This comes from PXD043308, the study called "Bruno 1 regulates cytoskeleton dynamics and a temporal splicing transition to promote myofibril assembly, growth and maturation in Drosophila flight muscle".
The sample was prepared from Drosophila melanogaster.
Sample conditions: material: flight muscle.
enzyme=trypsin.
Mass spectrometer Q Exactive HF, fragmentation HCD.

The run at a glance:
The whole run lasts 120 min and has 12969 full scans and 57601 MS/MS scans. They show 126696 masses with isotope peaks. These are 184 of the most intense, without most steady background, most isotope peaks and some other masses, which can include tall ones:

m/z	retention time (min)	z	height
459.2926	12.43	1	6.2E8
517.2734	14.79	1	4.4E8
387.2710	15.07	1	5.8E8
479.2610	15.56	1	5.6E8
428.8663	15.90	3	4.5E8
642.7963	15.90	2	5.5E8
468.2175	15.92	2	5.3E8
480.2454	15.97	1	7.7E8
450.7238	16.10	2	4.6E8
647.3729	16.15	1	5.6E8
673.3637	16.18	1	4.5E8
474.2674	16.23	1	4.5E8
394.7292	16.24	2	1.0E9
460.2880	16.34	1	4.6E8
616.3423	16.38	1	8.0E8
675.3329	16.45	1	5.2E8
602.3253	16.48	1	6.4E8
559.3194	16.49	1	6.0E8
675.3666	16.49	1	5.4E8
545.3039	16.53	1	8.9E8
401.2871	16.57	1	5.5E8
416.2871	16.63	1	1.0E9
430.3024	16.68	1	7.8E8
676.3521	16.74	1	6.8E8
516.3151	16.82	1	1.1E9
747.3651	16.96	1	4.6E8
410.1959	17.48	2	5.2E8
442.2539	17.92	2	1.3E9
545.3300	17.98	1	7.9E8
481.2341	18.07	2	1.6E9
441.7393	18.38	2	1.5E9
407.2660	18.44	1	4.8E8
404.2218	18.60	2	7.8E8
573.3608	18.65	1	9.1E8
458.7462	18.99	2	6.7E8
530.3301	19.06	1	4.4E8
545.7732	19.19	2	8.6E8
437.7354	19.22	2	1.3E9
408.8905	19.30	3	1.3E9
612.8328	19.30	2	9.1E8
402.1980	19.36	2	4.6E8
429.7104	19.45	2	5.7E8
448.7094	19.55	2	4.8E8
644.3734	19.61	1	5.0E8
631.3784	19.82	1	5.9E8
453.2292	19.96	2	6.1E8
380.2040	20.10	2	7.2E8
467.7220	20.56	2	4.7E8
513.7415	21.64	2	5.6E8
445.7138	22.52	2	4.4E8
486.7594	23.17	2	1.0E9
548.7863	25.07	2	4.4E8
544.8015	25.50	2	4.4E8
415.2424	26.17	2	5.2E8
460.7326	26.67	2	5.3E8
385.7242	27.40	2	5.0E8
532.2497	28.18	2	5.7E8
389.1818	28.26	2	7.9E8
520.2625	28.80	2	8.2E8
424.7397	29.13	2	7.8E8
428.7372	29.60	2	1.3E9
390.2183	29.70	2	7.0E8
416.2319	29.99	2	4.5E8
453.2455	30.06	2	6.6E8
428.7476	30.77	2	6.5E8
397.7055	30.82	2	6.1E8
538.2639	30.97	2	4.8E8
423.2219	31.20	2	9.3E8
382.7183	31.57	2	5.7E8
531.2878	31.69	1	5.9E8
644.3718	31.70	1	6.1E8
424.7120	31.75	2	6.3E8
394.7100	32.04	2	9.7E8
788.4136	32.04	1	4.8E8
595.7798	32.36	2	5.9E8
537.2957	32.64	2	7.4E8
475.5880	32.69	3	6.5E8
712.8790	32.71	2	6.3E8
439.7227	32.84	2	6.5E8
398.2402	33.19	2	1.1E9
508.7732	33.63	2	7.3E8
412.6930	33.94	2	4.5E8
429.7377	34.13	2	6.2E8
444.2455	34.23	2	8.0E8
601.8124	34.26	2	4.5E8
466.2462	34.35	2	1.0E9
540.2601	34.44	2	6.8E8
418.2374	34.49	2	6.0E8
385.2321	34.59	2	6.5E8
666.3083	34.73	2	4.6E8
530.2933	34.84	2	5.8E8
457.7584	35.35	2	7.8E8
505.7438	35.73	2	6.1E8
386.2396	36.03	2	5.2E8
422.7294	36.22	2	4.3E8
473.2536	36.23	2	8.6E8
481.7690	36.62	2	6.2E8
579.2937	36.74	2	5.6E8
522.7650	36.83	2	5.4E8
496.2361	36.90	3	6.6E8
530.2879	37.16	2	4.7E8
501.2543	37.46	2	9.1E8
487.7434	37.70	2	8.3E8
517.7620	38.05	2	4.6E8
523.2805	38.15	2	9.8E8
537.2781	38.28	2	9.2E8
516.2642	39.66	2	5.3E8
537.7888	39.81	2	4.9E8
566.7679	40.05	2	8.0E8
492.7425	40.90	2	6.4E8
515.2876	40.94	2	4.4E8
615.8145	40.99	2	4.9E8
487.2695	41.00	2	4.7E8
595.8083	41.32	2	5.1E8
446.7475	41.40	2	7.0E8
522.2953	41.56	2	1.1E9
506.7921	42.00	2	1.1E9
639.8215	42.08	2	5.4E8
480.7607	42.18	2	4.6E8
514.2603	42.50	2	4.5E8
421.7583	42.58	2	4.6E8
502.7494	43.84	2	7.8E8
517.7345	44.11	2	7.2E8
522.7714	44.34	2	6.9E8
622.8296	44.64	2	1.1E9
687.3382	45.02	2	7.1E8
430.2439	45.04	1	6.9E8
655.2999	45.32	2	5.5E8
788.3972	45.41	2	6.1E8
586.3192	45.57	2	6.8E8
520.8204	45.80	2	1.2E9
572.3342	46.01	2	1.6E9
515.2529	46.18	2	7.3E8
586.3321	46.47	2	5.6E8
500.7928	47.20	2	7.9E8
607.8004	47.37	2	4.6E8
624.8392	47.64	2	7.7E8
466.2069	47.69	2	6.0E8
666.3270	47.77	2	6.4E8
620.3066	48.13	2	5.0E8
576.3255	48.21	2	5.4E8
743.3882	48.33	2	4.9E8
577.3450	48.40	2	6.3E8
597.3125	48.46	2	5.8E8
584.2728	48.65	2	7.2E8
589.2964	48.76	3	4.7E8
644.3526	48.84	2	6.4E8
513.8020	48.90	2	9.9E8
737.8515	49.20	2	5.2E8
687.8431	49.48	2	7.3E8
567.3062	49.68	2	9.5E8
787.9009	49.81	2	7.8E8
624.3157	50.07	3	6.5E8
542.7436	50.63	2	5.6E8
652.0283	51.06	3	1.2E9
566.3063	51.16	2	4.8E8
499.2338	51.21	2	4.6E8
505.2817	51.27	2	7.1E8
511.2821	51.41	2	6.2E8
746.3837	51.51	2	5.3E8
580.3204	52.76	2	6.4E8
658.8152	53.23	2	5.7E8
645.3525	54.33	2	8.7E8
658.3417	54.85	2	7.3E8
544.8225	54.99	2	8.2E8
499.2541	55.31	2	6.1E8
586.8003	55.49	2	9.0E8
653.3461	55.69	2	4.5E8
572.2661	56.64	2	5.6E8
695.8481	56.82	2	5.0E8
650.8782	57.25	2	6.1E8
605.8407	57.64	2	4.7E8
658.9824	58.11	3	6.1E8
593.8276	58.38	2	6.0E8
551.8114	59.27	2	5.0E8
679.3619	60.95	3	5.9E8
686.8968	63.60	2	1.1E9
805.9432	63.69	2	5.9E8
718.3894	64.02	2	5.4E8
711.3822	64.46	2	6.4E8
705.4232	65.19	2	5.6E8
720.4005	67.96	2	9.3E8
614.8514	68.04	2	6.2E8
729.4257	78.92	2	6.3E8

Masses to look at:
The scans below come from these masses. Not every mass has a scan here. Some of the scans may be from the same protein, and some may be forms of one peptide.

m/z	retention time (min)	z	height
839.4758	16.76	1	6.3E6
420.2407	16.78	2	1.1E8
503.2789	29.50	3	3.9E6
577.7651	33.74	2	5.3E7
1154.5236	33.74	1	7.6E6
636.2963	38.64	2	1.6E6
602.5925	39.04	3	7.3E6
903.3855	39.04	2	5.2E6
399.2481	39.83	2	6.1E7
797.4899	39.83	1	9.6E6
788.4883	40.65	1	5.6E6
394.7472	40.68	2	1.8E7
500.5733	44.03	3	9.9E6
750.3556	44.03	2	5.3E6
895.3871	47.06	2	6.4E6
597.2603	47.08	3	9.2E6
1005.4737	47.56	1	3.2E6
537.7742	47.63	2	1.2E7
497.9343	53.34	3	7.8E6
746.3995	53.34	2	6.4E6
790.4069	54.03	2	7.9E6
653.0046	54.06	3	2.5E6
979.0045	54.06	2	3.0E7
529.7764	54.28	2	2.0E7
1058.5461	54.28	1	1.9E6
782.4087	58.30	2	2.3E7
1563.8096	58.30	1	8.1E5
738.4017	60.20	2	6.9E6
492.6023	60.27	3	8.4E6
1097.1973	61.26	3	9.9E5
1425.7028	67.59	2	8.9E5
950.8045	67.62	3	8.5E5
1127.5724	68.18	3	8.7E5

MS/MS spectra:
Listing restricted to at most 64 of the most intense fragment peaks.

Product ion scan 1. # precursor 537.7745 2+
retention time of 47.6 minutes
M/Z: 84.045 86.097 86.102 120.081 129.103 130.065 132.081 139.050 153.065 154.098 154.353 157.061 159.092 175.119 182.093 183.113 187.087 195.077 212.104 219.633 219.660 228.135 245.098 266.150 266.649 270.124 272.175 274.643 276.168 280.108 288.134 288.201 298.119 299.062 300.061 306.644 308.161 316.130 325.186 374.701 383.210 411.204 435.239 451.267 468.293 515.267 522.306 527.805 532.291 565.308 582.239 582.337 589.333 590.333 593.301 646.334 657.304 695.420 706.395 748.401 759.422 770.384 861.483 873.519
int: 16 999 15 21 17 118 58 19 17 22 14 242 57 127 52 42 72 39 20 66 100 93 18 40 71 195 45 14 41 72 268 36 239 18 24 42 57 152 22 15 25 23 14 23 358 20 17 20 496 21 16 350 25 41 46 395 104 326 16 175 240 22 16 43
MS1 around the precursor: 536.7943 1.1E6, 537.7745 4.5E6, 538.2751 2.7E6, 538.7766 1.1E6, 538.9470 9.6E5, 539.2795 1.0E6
Likeliest peptide: EWINPM[Oxidation]IR
Certainty: firm
Peaks accounted for:
y1: 175.12
y2: 288.20
y3: 435.24
y4: 532.29
y4++: 266.65
y5: 646.33
y6: 759.42
b2: 316.13
y4-CH4SO: 468.29
y4-NH3: 515.27
y5-CH4SO: 582.34
y6-CH4SO: 695.42
b2-H2O: 298.12
b3-H2O: 411.20
a2: 288.13
internal-NP: 212.10
internal-IN: 228.14
internal-INP: 325.19
immonium E-H2O: 84.05
immonium L/I: 86.10
immonium W: 159.09

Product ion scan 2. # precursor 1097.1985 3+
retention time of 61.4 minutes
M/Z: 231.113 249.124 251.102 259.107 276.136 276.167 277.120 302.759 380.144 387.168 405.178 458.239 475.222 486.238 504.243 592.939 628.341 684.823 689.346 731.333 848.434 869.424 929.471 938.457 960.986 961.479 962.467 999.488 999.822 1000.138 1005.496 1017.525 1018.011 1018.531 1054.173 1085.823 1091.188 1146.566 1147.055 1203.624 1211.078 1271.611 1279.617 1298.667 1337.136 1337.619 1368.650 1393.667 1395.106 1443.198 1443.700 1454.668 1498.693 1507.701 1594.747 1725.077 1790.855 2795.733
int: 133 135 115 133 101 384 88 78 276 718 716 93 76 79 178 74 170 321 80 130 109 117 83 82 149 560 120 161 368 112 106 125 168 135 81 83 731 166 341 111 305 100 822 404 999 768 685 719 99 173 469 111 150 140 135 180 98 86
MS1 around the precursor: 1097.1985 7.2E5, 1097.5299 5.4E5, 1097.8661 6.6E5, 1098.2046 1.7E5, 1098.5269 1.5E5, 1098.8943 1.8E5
Likeliest peptide: EFQVLDHEEELGIRPEPPQSVEYYETR
Certainty: firm
Peaks accounted for:
y2: 276.17
y5: 731.33
y10: 1271.61
y11: 1368.65
y11++: 684.82
y13: 1594.75
y16++: 960.99
y17++: 1017.53
y19++: 1146.57
y20++: 1211.08
y21++: 1279.62
y22++: 1337.14
y23++: 1393.67
b2: 277.12
b3: 405.18
b4: 504.24
b7: 869.42
b14++: 848.43
b16++: 961.48
b24++: 1443.20
b25++: 1507.70
b2-H2O: 259.11
b3-H2O: 387.17
b4-H2O: 486.24
b25-H2O++: 1498.69
a2: 249.12
precursor-H2O+++: 1091.19
internal-FQ: 276.14
b24++ isotope: 1443.70

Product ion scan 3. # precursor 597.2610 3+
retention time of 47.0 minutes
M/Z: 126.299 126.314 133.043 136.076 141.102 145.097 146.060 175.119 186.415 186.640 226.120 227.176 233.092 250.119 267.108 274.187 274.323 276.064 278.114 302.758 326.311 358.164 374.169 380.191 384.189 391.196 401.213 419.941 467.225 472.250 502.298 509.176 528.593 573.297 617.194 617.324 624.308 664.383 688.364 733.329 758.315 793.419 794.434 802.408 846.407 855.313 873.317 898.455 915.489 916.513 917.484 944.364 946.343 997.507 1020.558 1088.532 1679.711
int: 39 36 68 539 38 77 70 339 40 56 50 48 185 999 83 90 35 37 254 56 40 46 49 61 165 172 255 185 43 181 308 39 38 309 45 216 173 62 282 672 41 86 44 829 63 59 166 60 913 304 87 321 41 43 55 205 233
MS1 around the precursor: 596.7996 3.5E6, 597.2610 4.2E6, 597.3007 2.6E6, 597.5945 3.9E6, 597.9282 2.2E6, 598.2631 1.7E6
Likeliest peptide: EHLSMC[Carbamidomethyl]DALC[Carbamidomethyl]TAPER
Certainty: firm
Peaks accounted for:
y1: 175.12
y3: 401.21
y4: 472.25
y5: 573.30
y6: 733.33
y7: 846.41
b2: 267.11
b3: 380.19
b4: 467.23
b7: 873.32
b8: 944.36
y3-NH3: 384.19
y6-H2O++: 358.16
b7-H2O: 855.31
immonium C(cam): 133.04
Likely co-fragmented peptide: NYLNADVEVR, charge 2, m/z 596.80; its peaks: y2 274.19, b2 278.11, b3 391.20, y4 502.30, y5 617.32, y6 688.36, y7 802.41, y8 915.49

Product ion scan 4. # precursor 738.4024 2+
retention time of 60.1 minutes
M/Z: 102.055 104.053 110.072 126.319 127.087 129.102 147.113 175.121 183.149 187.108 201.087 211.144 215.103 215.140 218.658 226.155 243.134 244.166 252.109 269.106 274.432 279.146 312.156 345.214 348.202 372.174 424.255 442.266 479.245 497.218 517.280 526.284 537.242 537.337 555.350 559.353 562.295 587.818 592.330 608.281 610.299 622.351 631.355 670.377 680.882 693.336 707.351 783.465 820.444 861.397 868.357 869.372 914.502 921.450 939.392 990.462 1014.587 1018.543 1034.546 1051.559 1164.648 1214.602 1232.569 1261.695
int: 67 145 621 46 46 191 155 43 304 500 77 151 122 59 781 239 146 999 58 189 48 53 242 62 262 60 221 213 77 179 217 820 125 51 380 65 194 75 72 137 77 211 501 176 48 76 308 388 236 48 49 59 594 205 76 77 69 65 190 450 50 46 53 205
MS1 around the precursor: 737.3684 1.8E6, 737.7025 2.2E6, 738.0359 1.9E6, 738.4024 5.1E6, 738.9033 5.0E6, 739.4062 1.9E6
Likeliest peptide: DVPIHMIDLPTPK
Certainty: firm
Peaks accounted for:
y1: 147.11
y2: 244.17
y3: 345.21
y4: 442.27
y5: 555.35
y6: 670.38
y7: 783.47
y8: 914.50
y9: 1051.56
y9++: 526.28
y10: 1164.65
y11: 1261.70
y11++: 631.36
y12++: 680.88
b2: 215.10
b3: 312.16
b5: 562.30
b6: 693.34
b8: 921.45
y1-H2O: 129.10
y2-H2O: 226.16
y4-H2O: 424.26
y5-H2O: 537.34
y9-H2O++: 517.28
y11-H2O++: 622.35
a2: 187.11
internal-PI-CO: 183.15
internal-PI: 211.14
internal-HM: 269.11
internal-PIH: 348.20
internal-PIHM: 479.25
internal-HMID: 497.22
internal-PIHMI: 592.33
internal-PIHMID: 707.35
immonium M: 104.05
immonium H: 110.07

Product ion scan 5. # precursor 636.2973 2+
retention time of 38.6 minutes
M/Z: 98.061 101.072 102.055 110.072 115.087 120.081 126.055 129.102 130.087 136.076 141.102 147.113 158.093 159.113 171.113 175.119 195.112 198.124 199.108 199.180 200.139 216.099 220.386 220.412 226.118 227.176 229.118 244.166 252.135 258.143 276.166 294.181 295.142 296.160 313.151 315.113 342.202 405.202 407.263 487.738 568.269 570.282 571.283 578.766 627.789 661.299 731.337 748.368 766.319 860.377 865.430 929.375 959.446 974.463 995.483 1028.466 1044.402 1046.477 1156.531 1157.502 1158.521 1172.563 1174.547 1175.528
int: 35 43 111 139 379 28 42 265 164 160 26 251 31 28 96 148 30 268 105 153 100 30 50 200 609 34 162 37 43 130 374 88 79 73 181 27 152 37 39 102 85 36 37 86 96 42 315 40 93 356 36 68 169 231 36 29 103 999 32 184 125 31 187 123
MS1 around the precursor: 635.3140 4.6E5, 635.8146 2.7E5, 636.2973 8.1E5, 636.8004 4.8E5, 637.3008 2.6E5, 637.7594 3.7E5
Likeliest peptide: PQSVEYYETR
Certainty: firm
Peaks accounted for:
y1: 175.12
y2: 276.17
y4: 568.27
y5: 731.34
y6: 860.38
y7: 959.45
y8: 1046.48
b2: 226.12
b3: 313.15
y1-NH3: 158.09
y8-H2O: 1028.47
y9-H2O: 1156.53
y9-NH3: 1157.50
y9-H2O++: 578.77
b3-H2O: 295.14
a2: 198.12
precursor-NH3++: 627.79
internal-QS: 216.10
internal-VE: 229.12
immonium Q: 101.07
immonium E: 102.06
immonium Y: 136.08

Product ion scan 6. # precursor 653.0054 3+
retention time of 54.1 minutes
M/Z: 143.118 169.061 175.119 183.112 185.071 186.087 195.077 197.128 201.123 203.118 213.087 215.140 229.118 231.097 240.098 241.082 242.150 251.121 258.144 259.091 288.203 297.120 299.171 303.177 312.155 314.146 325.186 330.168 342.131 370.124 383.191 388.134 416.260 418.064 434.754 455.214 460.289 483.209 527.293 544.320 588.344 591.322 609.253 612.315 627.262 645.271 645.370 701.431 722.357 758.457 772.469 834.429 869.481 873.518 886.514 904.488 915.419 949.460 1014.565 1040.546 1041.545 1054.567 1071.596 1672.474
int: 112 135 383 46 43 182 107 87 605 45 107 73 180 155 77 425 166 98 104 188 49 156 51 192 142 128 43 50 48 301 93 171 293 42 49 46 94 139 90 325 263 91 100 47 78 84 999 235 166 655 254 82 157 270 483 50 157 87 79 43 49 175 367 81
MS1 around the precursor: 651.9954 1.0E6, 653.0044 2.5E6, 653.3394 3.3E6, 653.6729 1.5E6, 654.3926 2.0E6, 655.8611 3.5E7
Likeliest peptide: EEELSGLQGQQLTQLQR
Certainty: firm
Peaks accounted for:
y1: 175.12
y2: 303.18
y3: 416.26
y4: 544.32
y5: 645.37
y6: 758.46
y7: 886.51
y8: 1014.57
y9: 1071.60
b2: 259.09
b3: 388.13
b6: 645.27
y4-NH3: 527.29
y7-NH3: 869.48
y7-H2O++: 434.75
y9-NH3: 1054.57
y10-H2O++: 591.32
b2-H2O: 241.08
b3-H2O: 370.12
b4-H2O: 483.21
b6-H2O: 627.26
a2: 231.10
internal-LS-H2O: 183.11
internal-QG: 186.09
internal-LT-H2O: 197.13
internal-LS: 201.12
internal-LT: 215.14
internal-LQ: 242.15
internal-LSG: 258.14
internal-GLQ: 299.17
internal-ELS-H2O: 312.16
internal-QGQ: 314.15
internal-ELS: 330.17

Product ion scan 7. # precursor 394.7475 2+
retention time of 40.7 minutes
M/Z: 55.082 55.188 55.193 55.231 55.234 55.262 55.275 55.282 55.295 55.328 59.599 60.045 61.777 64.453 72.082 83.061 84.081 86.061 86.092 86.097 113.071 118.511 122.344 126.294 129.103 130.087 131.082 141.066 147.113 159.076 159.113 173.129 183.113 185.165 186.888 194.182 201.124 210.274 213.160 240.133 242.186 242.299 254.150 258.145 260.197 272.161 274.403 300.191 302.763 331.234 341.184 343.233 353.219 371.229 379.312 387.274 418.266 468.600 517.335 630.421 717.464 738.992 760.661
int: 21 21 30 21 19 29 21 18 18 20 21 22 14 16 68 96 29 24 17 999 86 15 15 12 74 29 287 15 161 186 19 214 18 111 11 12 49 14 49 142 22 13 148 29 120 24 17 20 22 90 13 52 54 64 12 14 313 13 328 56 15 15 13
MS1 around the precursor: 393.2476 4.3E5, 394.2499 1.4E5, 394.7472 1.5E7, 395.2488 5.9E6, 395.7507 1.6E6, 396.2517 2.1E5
Likeliest peptide: ASIVSALK
Certainty: firm
Peaks accounted for:
y1: 147.11
y2: 260.20
y3: 331.23
y4: 418.27
y5: 517.34
y6: 630.42
b2: 159.08
b3: 272.16
b4: 371.23
y1-H2O: 129.10
y1-NH3: 130.09
y2-H2O: 242.19
y4-NH3++: 201.12
b2-H2O: 141.07
b3-H2O: 254.15
b4-H2O: 353.22
a2: 131.08
a4: 343.23
internal-IV-CO: 185.17
internal-IV: 213.16
internal-VSA-H2O: 240.13
internal-VSA: 258.15
internal-SIV: 300.19
immonium S: 60.05
immonium V: 72.08
immonium K-NH3: 84.08
immonium L/I: 86.10

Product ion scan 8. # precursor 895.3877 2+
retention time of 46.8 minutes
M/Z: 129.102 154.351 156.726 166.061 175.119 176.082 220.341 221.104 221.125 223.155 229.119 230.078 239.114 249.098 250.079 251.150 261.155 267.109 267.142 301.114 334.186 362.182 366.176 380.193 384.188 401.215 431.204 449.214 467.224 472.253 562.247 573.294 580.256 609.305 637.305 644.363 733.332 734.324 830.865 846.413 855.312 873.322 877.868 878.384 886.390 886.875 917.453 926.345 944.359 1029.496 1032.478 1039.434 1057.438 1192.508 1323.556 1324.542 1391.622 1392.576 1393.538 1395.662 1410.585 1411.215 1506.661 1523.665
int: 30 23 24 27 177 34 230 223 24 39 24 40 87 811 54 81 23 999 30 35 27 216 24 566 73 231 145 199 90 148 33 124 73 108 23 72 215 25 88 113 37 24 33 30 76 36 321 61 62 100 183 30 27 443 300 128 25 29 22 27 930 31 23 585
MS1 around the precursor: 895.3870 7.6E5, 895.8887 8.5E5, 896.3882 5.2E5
The same neutral mass as scan 3, at another charge and at about the same time. The peaks in common include that scan's b7, b8, y1, y3, y4, y5, y6 and y7.
Likeliest peptide: EHLSMC[Carbamidomethyl]DALC[Carbamidomethyl]TAPER
Certainty: firm
Peaks accounted for:
y1: 175.12
y3: 401.22
y4: 472.25
y5: 573.29
y6: 733.33
y7: 846.41
y8: 917.45
y9: 1032.48
y10: 1192.51
y11: 1323.56
y12: 1410.59
y13: 1523.67
y14++: 830.87
b2: 267.11
b3: 380.19
b4: 467.22
b7: 873.32
b8: 944.36
b9: 1057.44
y3-NH3: 384.19
y12-H2O: 1392.58
b2-H2O: 249.10
b3-H2O: 362.18
b4-H2O: 449.21
b5-H2O: 580.26
b7-H2O: 855.31
b8-H2O: 926.35
b9-H2O: 1039.43
a2: 239.11
precursor-NH3++: 886.88
internal-HL-CO: 223.16
internal-HL: 251.15

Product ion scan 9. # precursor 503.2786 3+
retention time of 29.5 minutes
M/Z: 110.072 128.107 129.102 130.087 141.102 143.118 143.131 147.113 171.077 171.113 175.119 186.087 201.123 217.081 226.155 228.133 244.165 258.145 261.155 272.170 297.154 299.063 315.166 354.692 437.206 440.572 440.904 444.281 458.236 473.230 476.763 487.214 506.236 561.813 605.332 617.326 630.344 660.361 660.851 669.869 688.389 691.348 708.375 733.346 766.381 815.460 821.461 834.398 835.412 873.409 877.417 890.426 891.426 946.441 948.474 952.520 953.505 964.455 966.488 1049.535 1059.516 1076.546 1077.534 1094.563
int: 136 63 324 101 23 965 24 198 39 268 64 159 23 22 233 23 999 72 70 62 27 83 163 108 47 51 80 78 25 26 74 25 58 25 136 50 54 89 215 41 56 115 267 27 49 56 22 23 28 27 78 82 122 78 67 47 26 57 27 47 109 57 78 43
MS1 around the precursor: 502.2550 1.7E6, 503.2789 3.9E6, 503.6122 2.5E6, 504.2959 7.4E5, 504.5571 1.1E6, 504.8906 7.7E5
Likeliest peptide: AVQSGLHK[Carbamidomethyl]ADSIPK
Certainty: fair
Peaks accounted for:
y1: 147.11
y2: 244.17
y4: 444.28
y6: 630.34
y7: 815.46
y8: 952.52
y8++: 476.76
y10++: 561.81
y11++: 605.33
b2: 171.11
y1-H2O: 129.10
y1-NH3: 130.09
y2-H2O: 226.16
y12-H2O++: 660.36
y12-NH3++: 660.85
a2: 143.12
internal-SI: 201.12
internal-VQ: 228.13
internal-SGL: 258.15
internal-VQS-H2O: 297.15
internal-VQS: 315.17
immonium H: 110.07

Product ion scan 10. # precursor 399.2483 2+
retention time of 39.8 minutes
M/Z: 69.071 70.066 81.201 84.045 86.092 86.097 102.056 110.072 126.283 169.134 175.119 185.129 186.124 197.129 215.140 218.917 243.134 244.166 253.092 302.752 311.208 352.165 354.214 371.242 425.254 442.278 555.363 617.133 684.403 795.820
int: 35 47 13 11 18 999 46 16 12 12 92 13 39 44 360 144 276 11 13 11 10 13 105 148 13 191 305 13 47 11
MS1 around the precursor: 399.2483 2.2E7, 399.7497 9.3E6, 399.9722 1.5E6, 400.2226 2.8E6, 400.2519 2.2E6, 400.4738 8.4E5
Likeliest peptide: IEIAPVR
Certainty: firm
Peaks accounted for:
y1: 175.12
y3: 371.24
y4: 442.28
y5: 555.36
y6: 684.40
b2: 243.13
y3-NH3: 354.21
y4-NH3: 425.25
a2: 215.14
internal-PV-CO: 169.13
internal-IA: 185.13
internal-PV: 197.13
immonium P: 70.07
immonium E-H2O: 84.05
immonium L/I: 86.10
immonium E: 102.06

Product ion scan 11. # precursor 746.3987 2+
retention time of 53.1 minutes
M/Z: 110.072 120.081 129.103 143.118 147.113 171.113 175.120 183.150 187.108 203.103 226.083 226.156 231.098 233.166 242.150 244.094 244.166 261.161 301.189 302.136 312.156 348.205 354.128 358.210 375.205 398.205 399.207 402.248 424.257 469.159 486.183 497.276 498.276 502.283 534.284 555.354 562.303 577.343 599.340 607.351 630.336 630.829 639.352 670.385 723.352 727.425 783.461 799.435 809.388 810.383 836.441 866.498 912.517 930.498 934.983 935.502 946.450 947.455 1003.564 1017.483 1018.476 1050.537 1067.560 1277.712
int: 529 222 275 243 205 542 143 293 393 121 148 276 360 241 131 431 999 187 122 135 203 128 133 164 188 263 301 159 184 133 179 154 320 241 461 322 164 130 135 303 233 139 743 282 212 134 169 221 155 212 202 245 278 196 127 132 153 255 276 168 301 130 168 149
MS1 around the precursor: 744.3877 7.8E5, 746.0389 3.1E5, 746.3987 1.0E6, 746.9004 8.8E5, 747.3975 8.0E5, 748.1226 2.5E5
Relative to scan 4, the neutral mass is about 15.99 Da heavier. The peaks in common include scan 4's b3, b5, y1, y2, y5, y6 and y7. Moved by the same mass, divided by the ion's charge: scan 4's y8 to 930.50, y9 to 1067.56, y9++ to 534.28, y11 to 1277.71, y11++ to 639.35.
Likeliest peptide: DVPIHM[Oxidation]IDLPTPK
Certainty: firm
Peaks accounted for:
y1: 147.11
y2: 244.17
y5: 555.35
y6: 670.39
y7: 783.46
y8: 930.50
y9: 1067.56
y9++: 534.28
y11: 1277.71
y11++: 639.35
b3: 312.16
b5: 562.30
b9: 1050.54
y1-H2O: 129.10
y2-H2O: 226.16
y4-H2O: 424.26
y8-CH4SO: 866.50
y9-CH4SO: 1003.56
y9-CH4SO++: 502.28
y11-CH4SO++: 607.35
y11-H2O++: 630.34
y11-NH3++: 630.83
a2: 187.11
internal-PIH: 348.21
internal-PIHM[Oxidation]ID: 723.35
immonium H: 110.07

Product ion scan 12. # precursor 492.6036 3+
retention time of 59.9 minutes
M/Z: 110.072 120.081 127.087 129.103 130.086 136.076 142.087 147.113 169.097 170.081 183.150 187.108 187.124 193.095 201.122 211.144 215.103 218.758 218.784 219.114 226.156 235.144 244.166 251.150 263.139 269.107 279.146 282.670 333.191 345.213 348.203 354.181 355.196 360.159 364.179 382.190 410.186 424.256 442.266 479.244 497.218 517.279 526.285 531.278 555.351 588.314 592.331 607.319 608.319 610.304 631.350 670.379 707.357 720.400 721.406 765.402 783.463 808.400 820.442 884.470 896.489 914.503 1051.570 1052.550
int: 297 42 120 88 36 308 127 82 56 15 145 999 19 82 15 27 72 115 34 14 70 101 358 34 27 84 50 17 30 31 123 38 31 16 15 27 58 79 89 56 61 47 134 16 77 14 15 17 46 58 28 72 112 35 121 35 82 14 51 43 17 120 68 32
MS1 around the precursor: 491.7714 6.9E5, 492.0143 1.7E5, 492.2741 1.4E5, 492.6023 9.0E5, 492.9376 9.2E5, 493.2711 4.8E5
The same neutral mass as scan 4, in a different charge state and at about the same time. Shared peaks include scan 4's y4, y5, y6, y7, y8, y9, y9++ and y11++.
Likeliest peptide: DVPIHMIDLPTPK
Certainty: firm
Peaks accounted for:
y1: 147.11
y2: 244.17
y3: 345.21
y4: 442.27
y5: 555.35
y6: 670.38
y7: 783.46
y8: 914.50
y9: 1051.57
y9++: 526.29
y11++: 631.35
b2: 215.10
y1-H2O: 129.10
y1-NH3: 130.09
y2-H2O: 226.16
y4-H2O: 424.26
y8-H2O: 896.49
y9-H2O++: 517.28
a2: 187.11
internal-PI-CO: 183.15
internal-PI: 211.14
internal-IH: 251.15
internal-HM: 269.11
internal-PIH: 348.20
internal-MID: 360.16
internal-IHM: 382.19
internal-PIHM: 479.24
internal-HMID: 497.22
internal-PIHMI: 592.33
internal-PIHMID: 707.36
immonium H: 110.07

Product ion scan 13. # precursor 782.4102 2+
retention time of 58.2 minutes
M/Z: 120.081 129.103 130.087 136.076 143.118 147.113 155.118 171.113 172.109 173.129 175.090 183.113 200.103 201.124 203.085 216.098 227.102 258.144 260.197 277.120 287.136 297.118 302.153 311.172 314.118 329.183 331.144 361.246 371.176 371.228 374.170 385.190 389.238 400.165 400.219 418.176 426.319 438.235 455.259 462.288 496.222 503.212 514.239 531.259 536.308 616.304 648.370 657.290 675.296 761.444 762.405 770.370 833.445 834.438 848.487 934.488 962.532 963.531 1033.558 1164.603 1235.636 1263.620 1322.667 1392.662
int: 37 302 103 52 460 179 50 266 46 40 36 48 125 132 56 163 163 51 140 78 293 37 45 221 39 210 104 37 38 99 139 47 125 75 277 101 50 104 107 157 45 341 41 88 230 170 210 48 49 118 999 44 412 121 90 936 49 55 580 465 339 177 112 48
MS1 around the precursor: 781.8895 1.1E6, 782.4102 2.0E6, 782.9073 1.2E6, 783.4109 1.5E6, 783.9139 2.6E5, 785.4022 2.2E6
Likeliest peptide: LSQAMVTAPEFELK
Certainty: firm
Peaks accounted for:
y1: 147.11
y2: 260.20
y3: 389.24
y4: 536.31
y6: 762.41
y7: 833.45
y8: 934.49
y9: 1033.56
y10: 1164.60
y11: 1235.64
b2: 201.12
b3: 329.18
b4: 400.22
b5: 531.26
y1-H2O: 129.10
y1-NH3: 130.09
y3-H2O: 371.23
b2-H2O: 183.11
b3-H2O: 311.17
a2: 173.13
internal-QA-CO: 172.11
internal-AM-CO: 175.09
internal-QA: 200.10
internal-AM: 203.09
internal-SQ: 216.10
internal-PE: 227.10
internal-EF: 277.12
internal-SQA: 287.14
internal-AMV: 302.15
internal-QAM: 331.14
internal-PEF: 374.17
internal-SQAM: 418.18
internal-PEFE: 503.21
immonium F: 120.08

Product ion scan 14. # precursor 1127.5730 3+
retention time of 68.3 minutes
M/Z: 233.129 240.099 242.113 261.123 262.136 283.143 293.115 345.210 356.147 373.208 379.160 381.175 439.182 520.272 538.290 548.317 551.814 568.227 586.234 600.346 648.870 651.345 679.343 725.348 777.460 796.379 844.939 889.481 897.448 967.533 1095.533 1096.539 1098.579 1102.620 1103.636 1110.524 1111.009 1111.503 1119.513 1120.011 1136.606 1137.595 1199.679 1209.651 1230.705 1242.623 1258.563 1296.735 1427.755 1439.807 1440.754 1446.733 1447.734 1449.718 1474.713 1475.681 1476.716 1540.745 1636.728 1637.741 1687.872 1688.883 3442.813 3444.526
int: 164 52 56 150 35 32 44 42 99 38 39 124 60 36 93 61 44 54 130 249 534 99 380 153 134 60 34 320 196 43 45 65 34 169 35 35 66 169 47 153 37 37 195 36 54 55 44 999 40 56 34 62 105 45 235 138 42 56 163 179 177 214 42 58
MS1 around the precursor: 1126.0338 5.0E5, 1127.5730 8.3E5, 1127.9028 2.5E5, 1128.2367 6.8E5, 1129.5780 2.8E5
Likeliest peptide: FAPPADQGIPLPEETEPYMPPPIDTKPYLR at M+1
Certainty: good
Peaks accounted for:
y4: 548.32
y6: 777.46
y9: 1102.62
y9++: 551.81
y10: 1199.68
y10++: 600.35
y11: 1296.74
y11++: 648.87
y12: 1427.76
y14: 1687.87
b9: 897.45
internal-PEE: 356.15
internal-PPAD: 381.18
internal-PPPID: 520.27
internal-PEETE: 586.23
y14 isotope: 1688.88

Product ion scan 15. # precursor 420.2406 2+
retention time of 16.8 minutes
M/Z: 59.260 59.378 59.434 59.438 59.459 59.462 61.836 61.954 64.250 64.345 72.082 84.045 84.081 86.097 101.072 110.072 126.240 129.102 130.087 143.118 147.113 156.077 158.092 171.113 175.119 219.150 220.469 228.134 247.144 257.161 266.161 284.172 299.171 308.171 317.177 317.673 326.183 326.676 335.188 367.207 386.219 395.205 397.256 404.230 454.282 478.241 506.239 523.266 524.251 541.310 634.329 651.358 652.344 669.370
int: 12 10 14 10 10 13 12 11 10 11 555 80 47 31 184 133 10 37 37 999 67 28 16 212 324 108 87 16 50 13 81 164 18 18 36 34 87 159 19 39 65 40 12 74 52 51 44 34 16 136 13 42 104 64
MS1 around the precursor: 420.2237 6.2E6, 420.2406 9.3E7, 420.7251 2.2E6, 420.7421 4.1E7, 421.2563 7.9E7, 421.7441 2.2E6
Likeliest peptide: AVQSGLHK
Certainty: firm
Peaks accounted for:
y1: 147.11
y2: 284.17
y3: 397.26
y4: 454.28
y5: 541.31
y6: 669.37
y6++: 335.19
b2: 171.11
b3: 299.17
y1-H2O: 129.10
y1-NH3: 130.09
y2-H2O: 266.16
y6-H2O: 651.36
y6-NH3: 652.34
y6-H2O++: 326.18
y6-NH3++: 326.68
a2: 143.12
internal-VQ: 228.13
internal-GLH: 308.17
internal-SGLH: 395.21
immonium V: 72.08
immonium Q-NH3: 84.05
immonium K-NH3: 84.08
immonium L/I: 86.10
immonium Q: 101.07
immonium H: 110.07

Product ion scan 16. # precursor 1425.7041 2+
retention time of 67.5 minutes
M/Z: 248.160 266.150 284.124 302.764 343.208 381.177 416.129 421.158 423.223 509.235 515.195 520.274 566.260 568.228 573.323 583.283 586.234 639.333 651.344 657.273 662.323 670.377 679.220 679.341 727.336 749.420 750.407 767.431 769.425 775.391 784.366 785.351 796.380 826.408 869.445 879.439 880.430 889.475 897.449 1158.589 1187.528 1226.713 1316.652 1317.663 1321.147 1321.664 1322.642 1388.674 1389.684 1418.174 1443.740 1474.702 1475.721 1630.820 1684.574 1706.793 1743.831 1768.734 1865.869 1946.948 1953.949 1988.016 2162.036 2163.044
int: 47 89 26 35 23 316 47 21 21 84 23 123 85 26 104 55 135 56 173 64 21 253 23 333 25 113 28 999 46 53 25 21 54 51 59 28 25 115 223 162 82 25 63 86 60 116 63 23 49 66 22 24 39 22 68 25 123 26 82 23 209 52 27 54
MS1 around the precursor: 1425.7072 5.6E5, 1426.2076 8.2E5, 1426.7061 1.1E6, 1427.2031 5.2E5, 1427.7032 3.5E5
Likeliest peptide: FAPPADQGIPLPEETEPYMPPPIDTK
Certainty: good
Peaks accounted for:
y2: 248.16
y5: 573.32
y6: 670.38
y7: 767.43
y10: 1158.59
y12: 1388.67
y15: 1743.83
y17: 1953.95
y24++: 1316.65
b7: 727.34
b8: 784.37
b9: 897.45
y7-H2O: 749.42
y7-NH3: 750.41
b9-H2O: 879.44
b9-NH3: 880.43
b20-H2O: 2163.04
internal-APP: 266.15
internal-PAD: 284.12
internal-PPAD: 381.18
internal-PPID: 423.22
internal-PPADQ: 509.24
internal-PPPID: 520.27
internal-PPADQG: 566.26
internal-PEETE: 586.23

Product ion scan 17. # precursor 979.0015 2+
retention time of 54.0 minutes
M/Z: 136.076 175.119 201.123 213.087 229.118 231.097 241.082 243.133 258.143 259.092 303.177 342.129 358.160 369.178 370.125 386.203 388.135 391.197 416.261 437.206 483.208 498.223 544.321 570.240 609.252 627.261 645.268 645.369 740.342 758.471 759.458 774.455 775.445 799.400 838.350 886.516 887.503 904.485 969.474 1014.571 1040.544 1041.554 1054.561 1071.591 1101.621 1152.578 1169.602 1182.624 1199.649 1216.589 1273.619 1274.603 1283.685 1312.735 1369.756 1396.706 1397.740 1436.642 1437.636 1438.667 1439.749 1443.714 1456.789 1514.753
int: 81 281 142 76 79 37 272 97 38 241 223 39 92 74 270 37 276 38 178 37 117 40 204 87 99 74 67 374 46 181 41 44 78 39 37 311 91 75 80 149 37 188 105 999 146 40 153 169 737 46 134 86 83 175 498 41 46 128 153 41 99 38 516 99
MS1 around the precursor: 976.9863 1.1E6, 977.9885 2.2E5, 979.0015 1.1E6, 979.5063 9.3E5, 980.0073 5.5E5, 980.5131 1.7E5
Same neutral mass as scan 6, at another charge and at about the same time. The peaks in common include that scan's y1, y2, y3, y4, y5, y7, y8 and y9.
Likeliest peptide: EEELSGLQGQQLTQLQR
Certainty: firm
Peaks accounted for:
y1: 175.12
y2: 303.18
y3: 416.26
y4: 544.32
y5: 645.37
y7: 886.52
y8: 1014.57
y9: 1071.59
y10: 1199.65
y11: 1312.74
y12: 1369.76
y13: 1456.79
b2: 259.09
b3: 388.14
b6: 645.27
y9-NH3: 1054.56
y10-NH3: 1182.62
y13-NH3: 1439.75
b2-H2O: 241.08
b3-H2O: 370.13
b4-H2O: 483.21
b5-H2O: 570.24
b6-H2O: 627.26
b7-H2O: 740.34
a2: 231.10
internal-LS: 201.12
internal-EL: 243.13
internal-LSG: 258.14
internal-SGLQ: 386.20

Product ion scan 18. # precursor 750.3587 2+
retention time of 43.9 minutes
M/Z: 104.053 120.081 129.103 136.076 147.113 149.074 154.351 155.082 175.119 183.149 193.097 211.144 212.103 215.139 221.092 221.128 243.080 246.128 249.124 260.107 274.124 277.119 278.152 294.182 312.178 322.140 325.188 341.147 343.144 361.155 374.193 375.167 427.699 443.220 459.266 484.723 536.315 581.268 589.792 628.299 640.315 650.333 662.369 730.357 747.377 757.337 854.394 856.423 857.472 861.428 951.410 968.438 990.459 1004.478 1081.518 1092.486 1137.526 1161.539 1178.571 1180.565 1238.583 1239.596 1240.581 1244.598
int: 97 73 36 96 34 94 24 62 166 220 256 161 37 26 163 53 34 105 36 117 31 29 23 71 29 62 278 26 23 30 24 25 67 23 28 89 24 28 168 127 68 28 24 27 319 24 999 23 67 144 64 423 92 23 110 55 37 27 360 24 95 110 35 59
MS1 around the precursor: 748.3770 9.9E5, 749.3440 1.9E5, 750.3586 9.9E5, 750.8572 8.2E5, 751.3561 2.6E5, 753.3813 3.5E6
Likeliest peptide: GYTPLNPENAMHR
Certainty: firm
Peaks accounted for:
y1: 175.12
y2: 312.18
y3: 443.22
y5: 628.30
y6: 757.34
y7: 854.39
y7++: 427.70
y8: 968.44
y8++: 484.72
y9: 1081.52
y10: 1178.57
y10++: 589.79
y11++: 640.32
b2: 221.09
b3: 322.14
y8-NH3: 951.41
y10-NH3: 1161.54
a2: 193.10
internal-PL-CO: 183.15
internal-PL: 211.14
internal-NP: 212.10
internal-PLN: 325.19
internal-NPE: 341.15
immonium M: 104.05
immonium Y: 136.08

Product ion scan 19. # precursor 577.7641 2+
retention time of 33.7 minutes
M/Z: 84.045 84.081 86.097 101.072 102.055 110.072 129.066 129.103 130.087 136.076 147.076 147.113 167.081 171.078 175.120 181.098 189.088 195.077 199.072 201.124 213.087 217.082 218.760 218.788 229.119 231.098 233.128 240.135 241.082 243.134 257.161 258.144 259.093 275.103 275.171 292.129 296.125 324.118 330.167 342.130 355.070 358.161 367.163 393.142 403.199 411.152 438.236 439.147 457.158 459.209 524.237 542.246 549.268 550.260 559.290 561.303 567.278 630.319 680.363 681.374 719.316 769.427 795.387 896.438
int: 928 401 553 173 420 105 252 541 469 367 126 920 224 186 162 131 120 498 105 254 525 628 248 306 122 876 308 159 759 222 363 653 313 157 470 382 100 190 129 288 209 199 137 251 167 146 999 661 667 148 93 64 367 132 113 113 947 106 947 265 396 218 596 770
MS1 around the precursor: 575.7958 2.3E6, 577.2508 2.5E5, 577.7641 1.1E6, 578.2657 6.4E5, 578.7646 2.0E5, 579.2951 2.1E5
Likeliest peptide: EETDLEYQK
Certainty: firm
Peaks accounted for:
y1: 147.11
y2: 275.17
y3: 438.24
y4: 567.28
y5: 680.36
y6: 795.39
y7: 896.44
b2: 259.09
y1-H2O: 129.10
y1-NH3: 130.09
y2-H2O: 257.16
y2-NH3: 258.14
y4-H2O: 549.27
b2-H2O: 241.08
b3-H2O: 342.13
b4-H2O: 457.16
a1: 102.06
a2: 231.10
internal-TD-CO: 189.09
internal-TD-H2O: 199.07
internal-DL-CO: 201.12
internal-TD: 217.08
internal-DL: 229.12
internal-LE: 243.13
internal-YQ: 292.13
internal-TDL: 330.17
internal-DLE: 358.16
internal-ETDL: 459.21
immonium E-H2O: 84.05
immonium K-NH3: 84.08
immonium L/I: 86.10
immonium Q: 101.07
immonium Y: 136.08

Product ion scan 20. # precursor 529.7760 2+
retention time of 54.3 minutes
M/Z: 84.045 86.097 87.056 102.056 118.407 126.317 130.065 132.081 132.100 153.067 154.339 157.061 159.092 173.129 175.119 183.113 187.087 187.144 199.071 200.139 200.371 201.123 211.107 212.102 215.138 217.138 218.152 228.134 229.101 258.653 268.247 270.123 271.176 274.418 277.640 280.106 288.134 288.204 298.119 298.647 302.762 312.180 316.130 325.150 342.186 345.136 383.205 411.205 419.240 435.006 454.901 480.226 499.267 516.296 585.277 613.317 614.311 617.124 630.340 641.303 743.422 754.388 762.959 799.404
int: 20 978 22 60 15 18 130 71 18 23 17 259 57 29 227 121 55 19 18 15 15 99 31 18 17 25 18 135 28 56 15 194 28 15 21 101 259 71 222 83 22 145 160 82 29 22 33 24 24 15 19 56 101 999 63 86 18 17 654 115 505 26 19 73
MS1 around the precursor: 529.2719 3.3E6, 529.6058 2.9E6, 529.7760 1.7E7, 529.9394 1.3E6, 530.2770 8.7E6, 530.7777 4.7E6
Relative to scan 1, this peptide measures about 16.00 Da lighter. Recurring here: scan 1's b2, y1 and y2. Moved by the same mass, divided by the ion's charge: scan 1's y3 to 419.24, y4 to 516.30, y4++ to 258.65, y5 to 630.34, y6 to 743.42.
Likeliest peptide: EWINPMIR
Certainty: firm
Peaks accounted for:
y1: 175.12
y2: 288.20
y3: 419.24
y4: 516.30
y4++: 258.65
y5: 630.34
y6: 743.42
b2: 316.13
y2-NH3: 271.18
y4-NH3: 499.27
y5-NH3: 613.32
b2-H2O: 298.12
b3-H2O: 411.21
a1: 102.06
a2: 288.13
internal-IN-CO: 200.14
internal-NP: 212.10
internal-IN: 228.13
internal-PM: 229.10
internal-PMI: 342.19
immonium E-H2O: 84.05
immonium L/I: 86.10
immonium N: 87.06
immonium W: 159.09

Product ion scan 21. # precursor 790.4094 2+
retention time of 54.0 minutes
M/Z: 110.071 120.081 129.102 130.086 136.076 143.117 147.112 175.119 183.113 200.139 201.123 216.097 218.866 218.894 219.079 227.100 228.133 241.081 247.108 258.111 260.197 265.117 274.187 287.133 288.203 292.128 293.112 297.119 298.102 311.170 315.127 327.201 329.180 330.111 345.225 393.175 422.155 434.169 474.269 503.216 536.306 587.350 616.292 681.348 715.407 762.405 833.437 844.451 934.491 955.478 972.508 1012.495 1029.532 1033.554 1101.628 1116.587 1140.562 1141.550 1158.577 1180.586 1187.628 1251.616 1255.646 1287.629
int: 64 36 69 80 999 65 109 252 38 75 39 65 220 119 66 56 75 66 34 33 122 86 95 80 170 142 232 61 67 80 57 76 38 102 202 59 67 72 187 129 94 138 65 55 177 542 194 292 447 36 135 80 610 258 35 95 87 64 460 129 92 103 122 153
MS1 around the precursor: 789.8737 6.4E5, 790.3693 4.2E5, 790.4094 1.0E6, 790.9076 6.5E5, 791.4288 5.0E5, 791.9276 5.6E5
Relative to scan 13, the neutral mass is about 16.00 Da heavier. Shared peaks include scan 13's b3, y1, y2, y4, y6, y7, y8 and y9. Moved by the same mass: that scan's y10 to 1180.59, y11 to 1251.62.
Likeliest peptide: LSQAM[Oxidation]VTAPEFELK
Certainty: firm
Peaks accounted for:
y1: 147.11
y2: 260.20
y4: 536.31
y6: 762.41
y7: 833.44
y8: 934.49
y9: 1033.55
y10: 1180.59
y11: 1251.62
b2: 201.12
b3: 329.18
y1-H2O: 129.10
y1-NH3: 130.09
y10-CH4SO: 1116.59
y11-CH4SO: 1187.63
b2-H2O: 183.11
b3-H2O: 311.17
internal-SQA: 287.13
internal-SQAM[Oxidation]: 434.17
internal-PEFE: 503.22
internal-PEFEL: 616.29
immonium F: 120.08
Likely co-fragmented peptide: GAYEEGQEQLEAVR, charge 2, m/z 789.88; its peaks: y1 175.12, y2 274.19, b3 292.13, y3 345.23, y4 474.27, y5 587.35, y6 715.41, y7 844.45, y8 972.51, y9 1029.53, y10 1158.58

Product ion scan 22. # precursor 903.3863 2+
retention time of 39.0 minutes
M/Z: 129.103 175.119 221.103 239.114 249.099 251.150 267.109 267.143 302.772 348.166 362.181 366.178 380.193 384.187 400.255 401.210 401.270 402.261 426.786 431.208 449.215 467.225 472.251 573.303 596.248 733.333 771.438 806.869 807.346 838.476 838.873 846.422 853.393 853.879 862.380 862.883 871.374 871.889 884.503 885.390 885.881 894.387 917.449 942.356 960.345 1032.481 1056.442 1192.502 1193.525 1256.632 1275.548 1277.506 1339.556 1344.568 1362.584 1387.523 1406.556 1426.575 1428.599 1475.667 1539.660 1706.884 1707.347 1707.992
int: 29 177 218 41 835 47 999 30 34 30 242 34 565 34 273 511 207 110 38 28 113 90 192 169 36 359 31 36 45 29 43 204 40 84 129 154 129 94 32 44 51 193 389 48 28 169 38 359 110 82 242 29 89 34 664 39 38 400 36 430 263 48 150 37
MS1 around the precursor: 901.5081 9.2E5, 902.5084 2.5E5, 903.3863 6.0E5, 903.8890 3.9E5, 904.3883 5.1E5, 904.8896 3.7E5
Relative to scan 3, the neutral mass is about 16.00 Da heavier. The peaks in common include scan 3's b3, b4, y1, y3, y4, y5, y6 and y7. Shifted by that mass: scan 3's b8 to 960.35.
Likeliest peptide: EHLSM[Oxidation]C[Carbamidomethyl]DALC[Carbamidomethyl]TAPER
Certainty: firm
Peaks accounted for:
y1: 175.12
y3: 401.21
y4: 472.25
y5: 573.30
y6: 733.33
y7: 846.42
y8: 917.45
y9: 1032.48
y10: 1192.50
y11: 1339.56
y12: 1426.58
y13: 1539.66
y14++: 838.87
b2: 267.11
b3: 380.19
b4: 467.23
b8: 960.35
y3-NH3: 384.19
y11-CH4SO: 1275.55
y12-CH4SO: 1362.58
y13-CH4SO: 1475.67
y14-CH4SO++: 806.87
b2-H2O: 249.10
b3-H2O: 362.18
b4-H2O: 449.22
b5-H2O: 596.25
b8-H2O: 942.36
b12-H2O: 1387.52
a2: 239.11
precursor-H2O++: 894.39
internal-HL: 251.15

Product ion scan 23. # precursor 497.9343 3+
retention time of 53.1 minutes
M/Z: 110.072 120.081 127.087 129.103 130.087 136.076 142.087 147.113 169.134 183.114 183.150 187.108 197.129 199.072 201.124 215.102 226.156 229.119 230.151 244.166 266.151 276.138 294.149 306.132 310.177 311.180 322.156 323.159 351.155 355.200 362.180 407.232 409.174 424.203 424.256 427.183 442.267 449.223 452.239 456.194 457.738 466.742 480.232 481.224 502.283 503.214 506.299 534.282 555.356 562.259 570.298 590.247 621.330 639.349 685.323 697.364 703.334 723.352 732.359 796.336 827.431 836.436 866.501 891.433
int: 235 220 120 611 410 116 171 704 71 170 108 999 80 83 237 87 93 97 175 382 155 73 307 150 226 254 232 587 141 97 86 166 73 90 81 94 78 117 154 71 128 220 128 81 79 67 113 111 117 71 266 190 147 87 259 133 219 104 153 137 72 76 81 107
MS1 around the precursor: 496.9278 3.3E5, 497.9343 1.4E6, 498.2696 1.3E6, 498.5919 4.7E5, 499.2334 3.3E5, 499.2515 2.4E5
Same neutral mass as scan 11, at another charge and at about the same time. The peaks in common include that scan's y1, y2, y5, y9++ and y11++.
Likeliest peptide: DVPIHM[Oxidation]IDLPTPK
Certainty: firm
Peaks accounted for:
y1: 147.11
y2: 244.17
y4: 442.27
y5: 555.36
y9++: 534.28
y11++: 639.35
b2: 215.10
y1-H2O: 129.10
y1-NH3: 130.09
y2-H2O: 226.16
y4-H2O: 424.26
y8-CH4SO: 866.50
y9-CH4SO++: 502.28
b3-H2O: 294.15
b4-H2O: 407.23
a2: 187.11
internal-PIHM[Oxidation]ID: 723.35
immonium H: 110.07

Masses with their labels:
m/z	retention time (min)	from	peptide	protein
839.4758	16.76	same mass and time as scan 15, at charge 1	AVQSGLHK	Zasp52
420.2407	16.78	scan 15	AVQSGLHK	Zasp52
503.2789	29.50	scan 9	AVQSGLHK[Carbamidomethyl]ADSIPK (uncertain)	Zasp52, if the peptide is right
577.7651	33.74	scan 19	EETDLEYQK	Zasp52
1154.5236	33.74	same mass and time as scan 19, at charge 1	EETDLEYQK	Zasp52
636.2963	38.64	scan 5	PQSVEYYETR	Zasp52
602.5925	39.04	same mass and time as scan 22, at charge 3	EHLSM[Oxidation]C[Carbamidomethyl]DALC[Carbamidomethyl]TAPER	Zasp52
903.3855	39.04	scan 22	EHLSM[Oxidation]C[Carbamidomethyl]DALC[Carbamidomethyl]TAPER	Zasp52
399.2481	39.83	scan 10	IEIAPVR	Zasp52
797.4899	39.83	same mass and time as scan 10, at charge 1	IEIAPVR	Zasp52
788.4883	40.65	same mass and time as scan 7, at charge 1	ASIVSALK	Zasp52
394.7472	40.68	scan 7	ASIVSALK	Zasp52
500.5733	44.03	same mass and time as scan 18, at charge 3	GYTPLNPENAMHR	Zasp52
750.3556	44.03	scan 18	GYTPLNPENAMHR	Zasp52
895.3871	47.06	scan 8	EHLSMC[Carbamidomethyl]DALC[Carbamidomethyl]TAPER	Zasp52
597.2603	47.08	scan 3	EHLSMC[Carbamidomethyl]DALC[Carbamidomethyl]TAPER	Zasp52
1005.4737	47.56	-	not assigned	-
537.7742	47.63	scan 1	EWINPM[Oxidation]IR	Zasp52
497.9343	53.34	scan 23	DVPIHM[Oxidation]IDLPTPK	Zasp52
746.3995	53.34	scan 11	DVPIHM[Oxidation]IDLPTPK	Zasp52
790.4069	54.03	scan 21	LSQAM[Oxidation]VTAPEFELK	Zasp52
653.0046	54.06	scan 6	EEELSGLQGQQLTQLQR	Zasp52
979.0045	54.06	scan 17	EEELSGLQGQQLTQLQR	Zasp52
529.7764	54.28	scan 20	EWINPMIR	Zasp52
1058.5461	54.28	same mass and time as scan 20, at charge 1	EWINPMIR	Zasp52
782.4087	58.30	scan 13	LSQAMVTAPEFELK	Zasp52
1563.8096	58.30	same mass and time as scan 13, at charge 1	LSQAMVTAPEFELK	Zasp52
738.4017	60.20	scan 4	DVPIHMIDLPTPK	Zasp52
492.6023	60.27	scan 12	DVPIHMIDLPTPK	Zasp52
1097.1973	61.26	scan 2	EFQVLDHEEELGIRPEPPQSVEYYETR	Zasp52
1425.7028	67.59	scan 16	FAPPADQGIPLPEETEPYMPPPIDTK	Zasp52
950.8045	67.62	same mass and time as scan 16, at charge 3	FAPPADQGIPLPEETEPYMPPPIDTK	Zasp52
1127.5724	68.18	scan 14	FAPPADQGIPLPEETEPYMPPPIDTKPYLR at M+1	Zasp52

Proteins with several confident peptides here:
- Scans 1, 2, 3, 4, 5, 6, 7, 8, 10, 11, 12, 13, 14, 15, 16, 17, 18, 19, 20, 21, 22 and 23: 14 peptides of PDZ and LIM domain protein Zasp (Zasp52, A1ZA47). These scans cover residues 840-846, 860-867, 942-985, 1013-1053, 1067-1093, 1133-1149, 1168-1184 and 1391-1398 of its 2194 residues. Scan 9 may belong here too.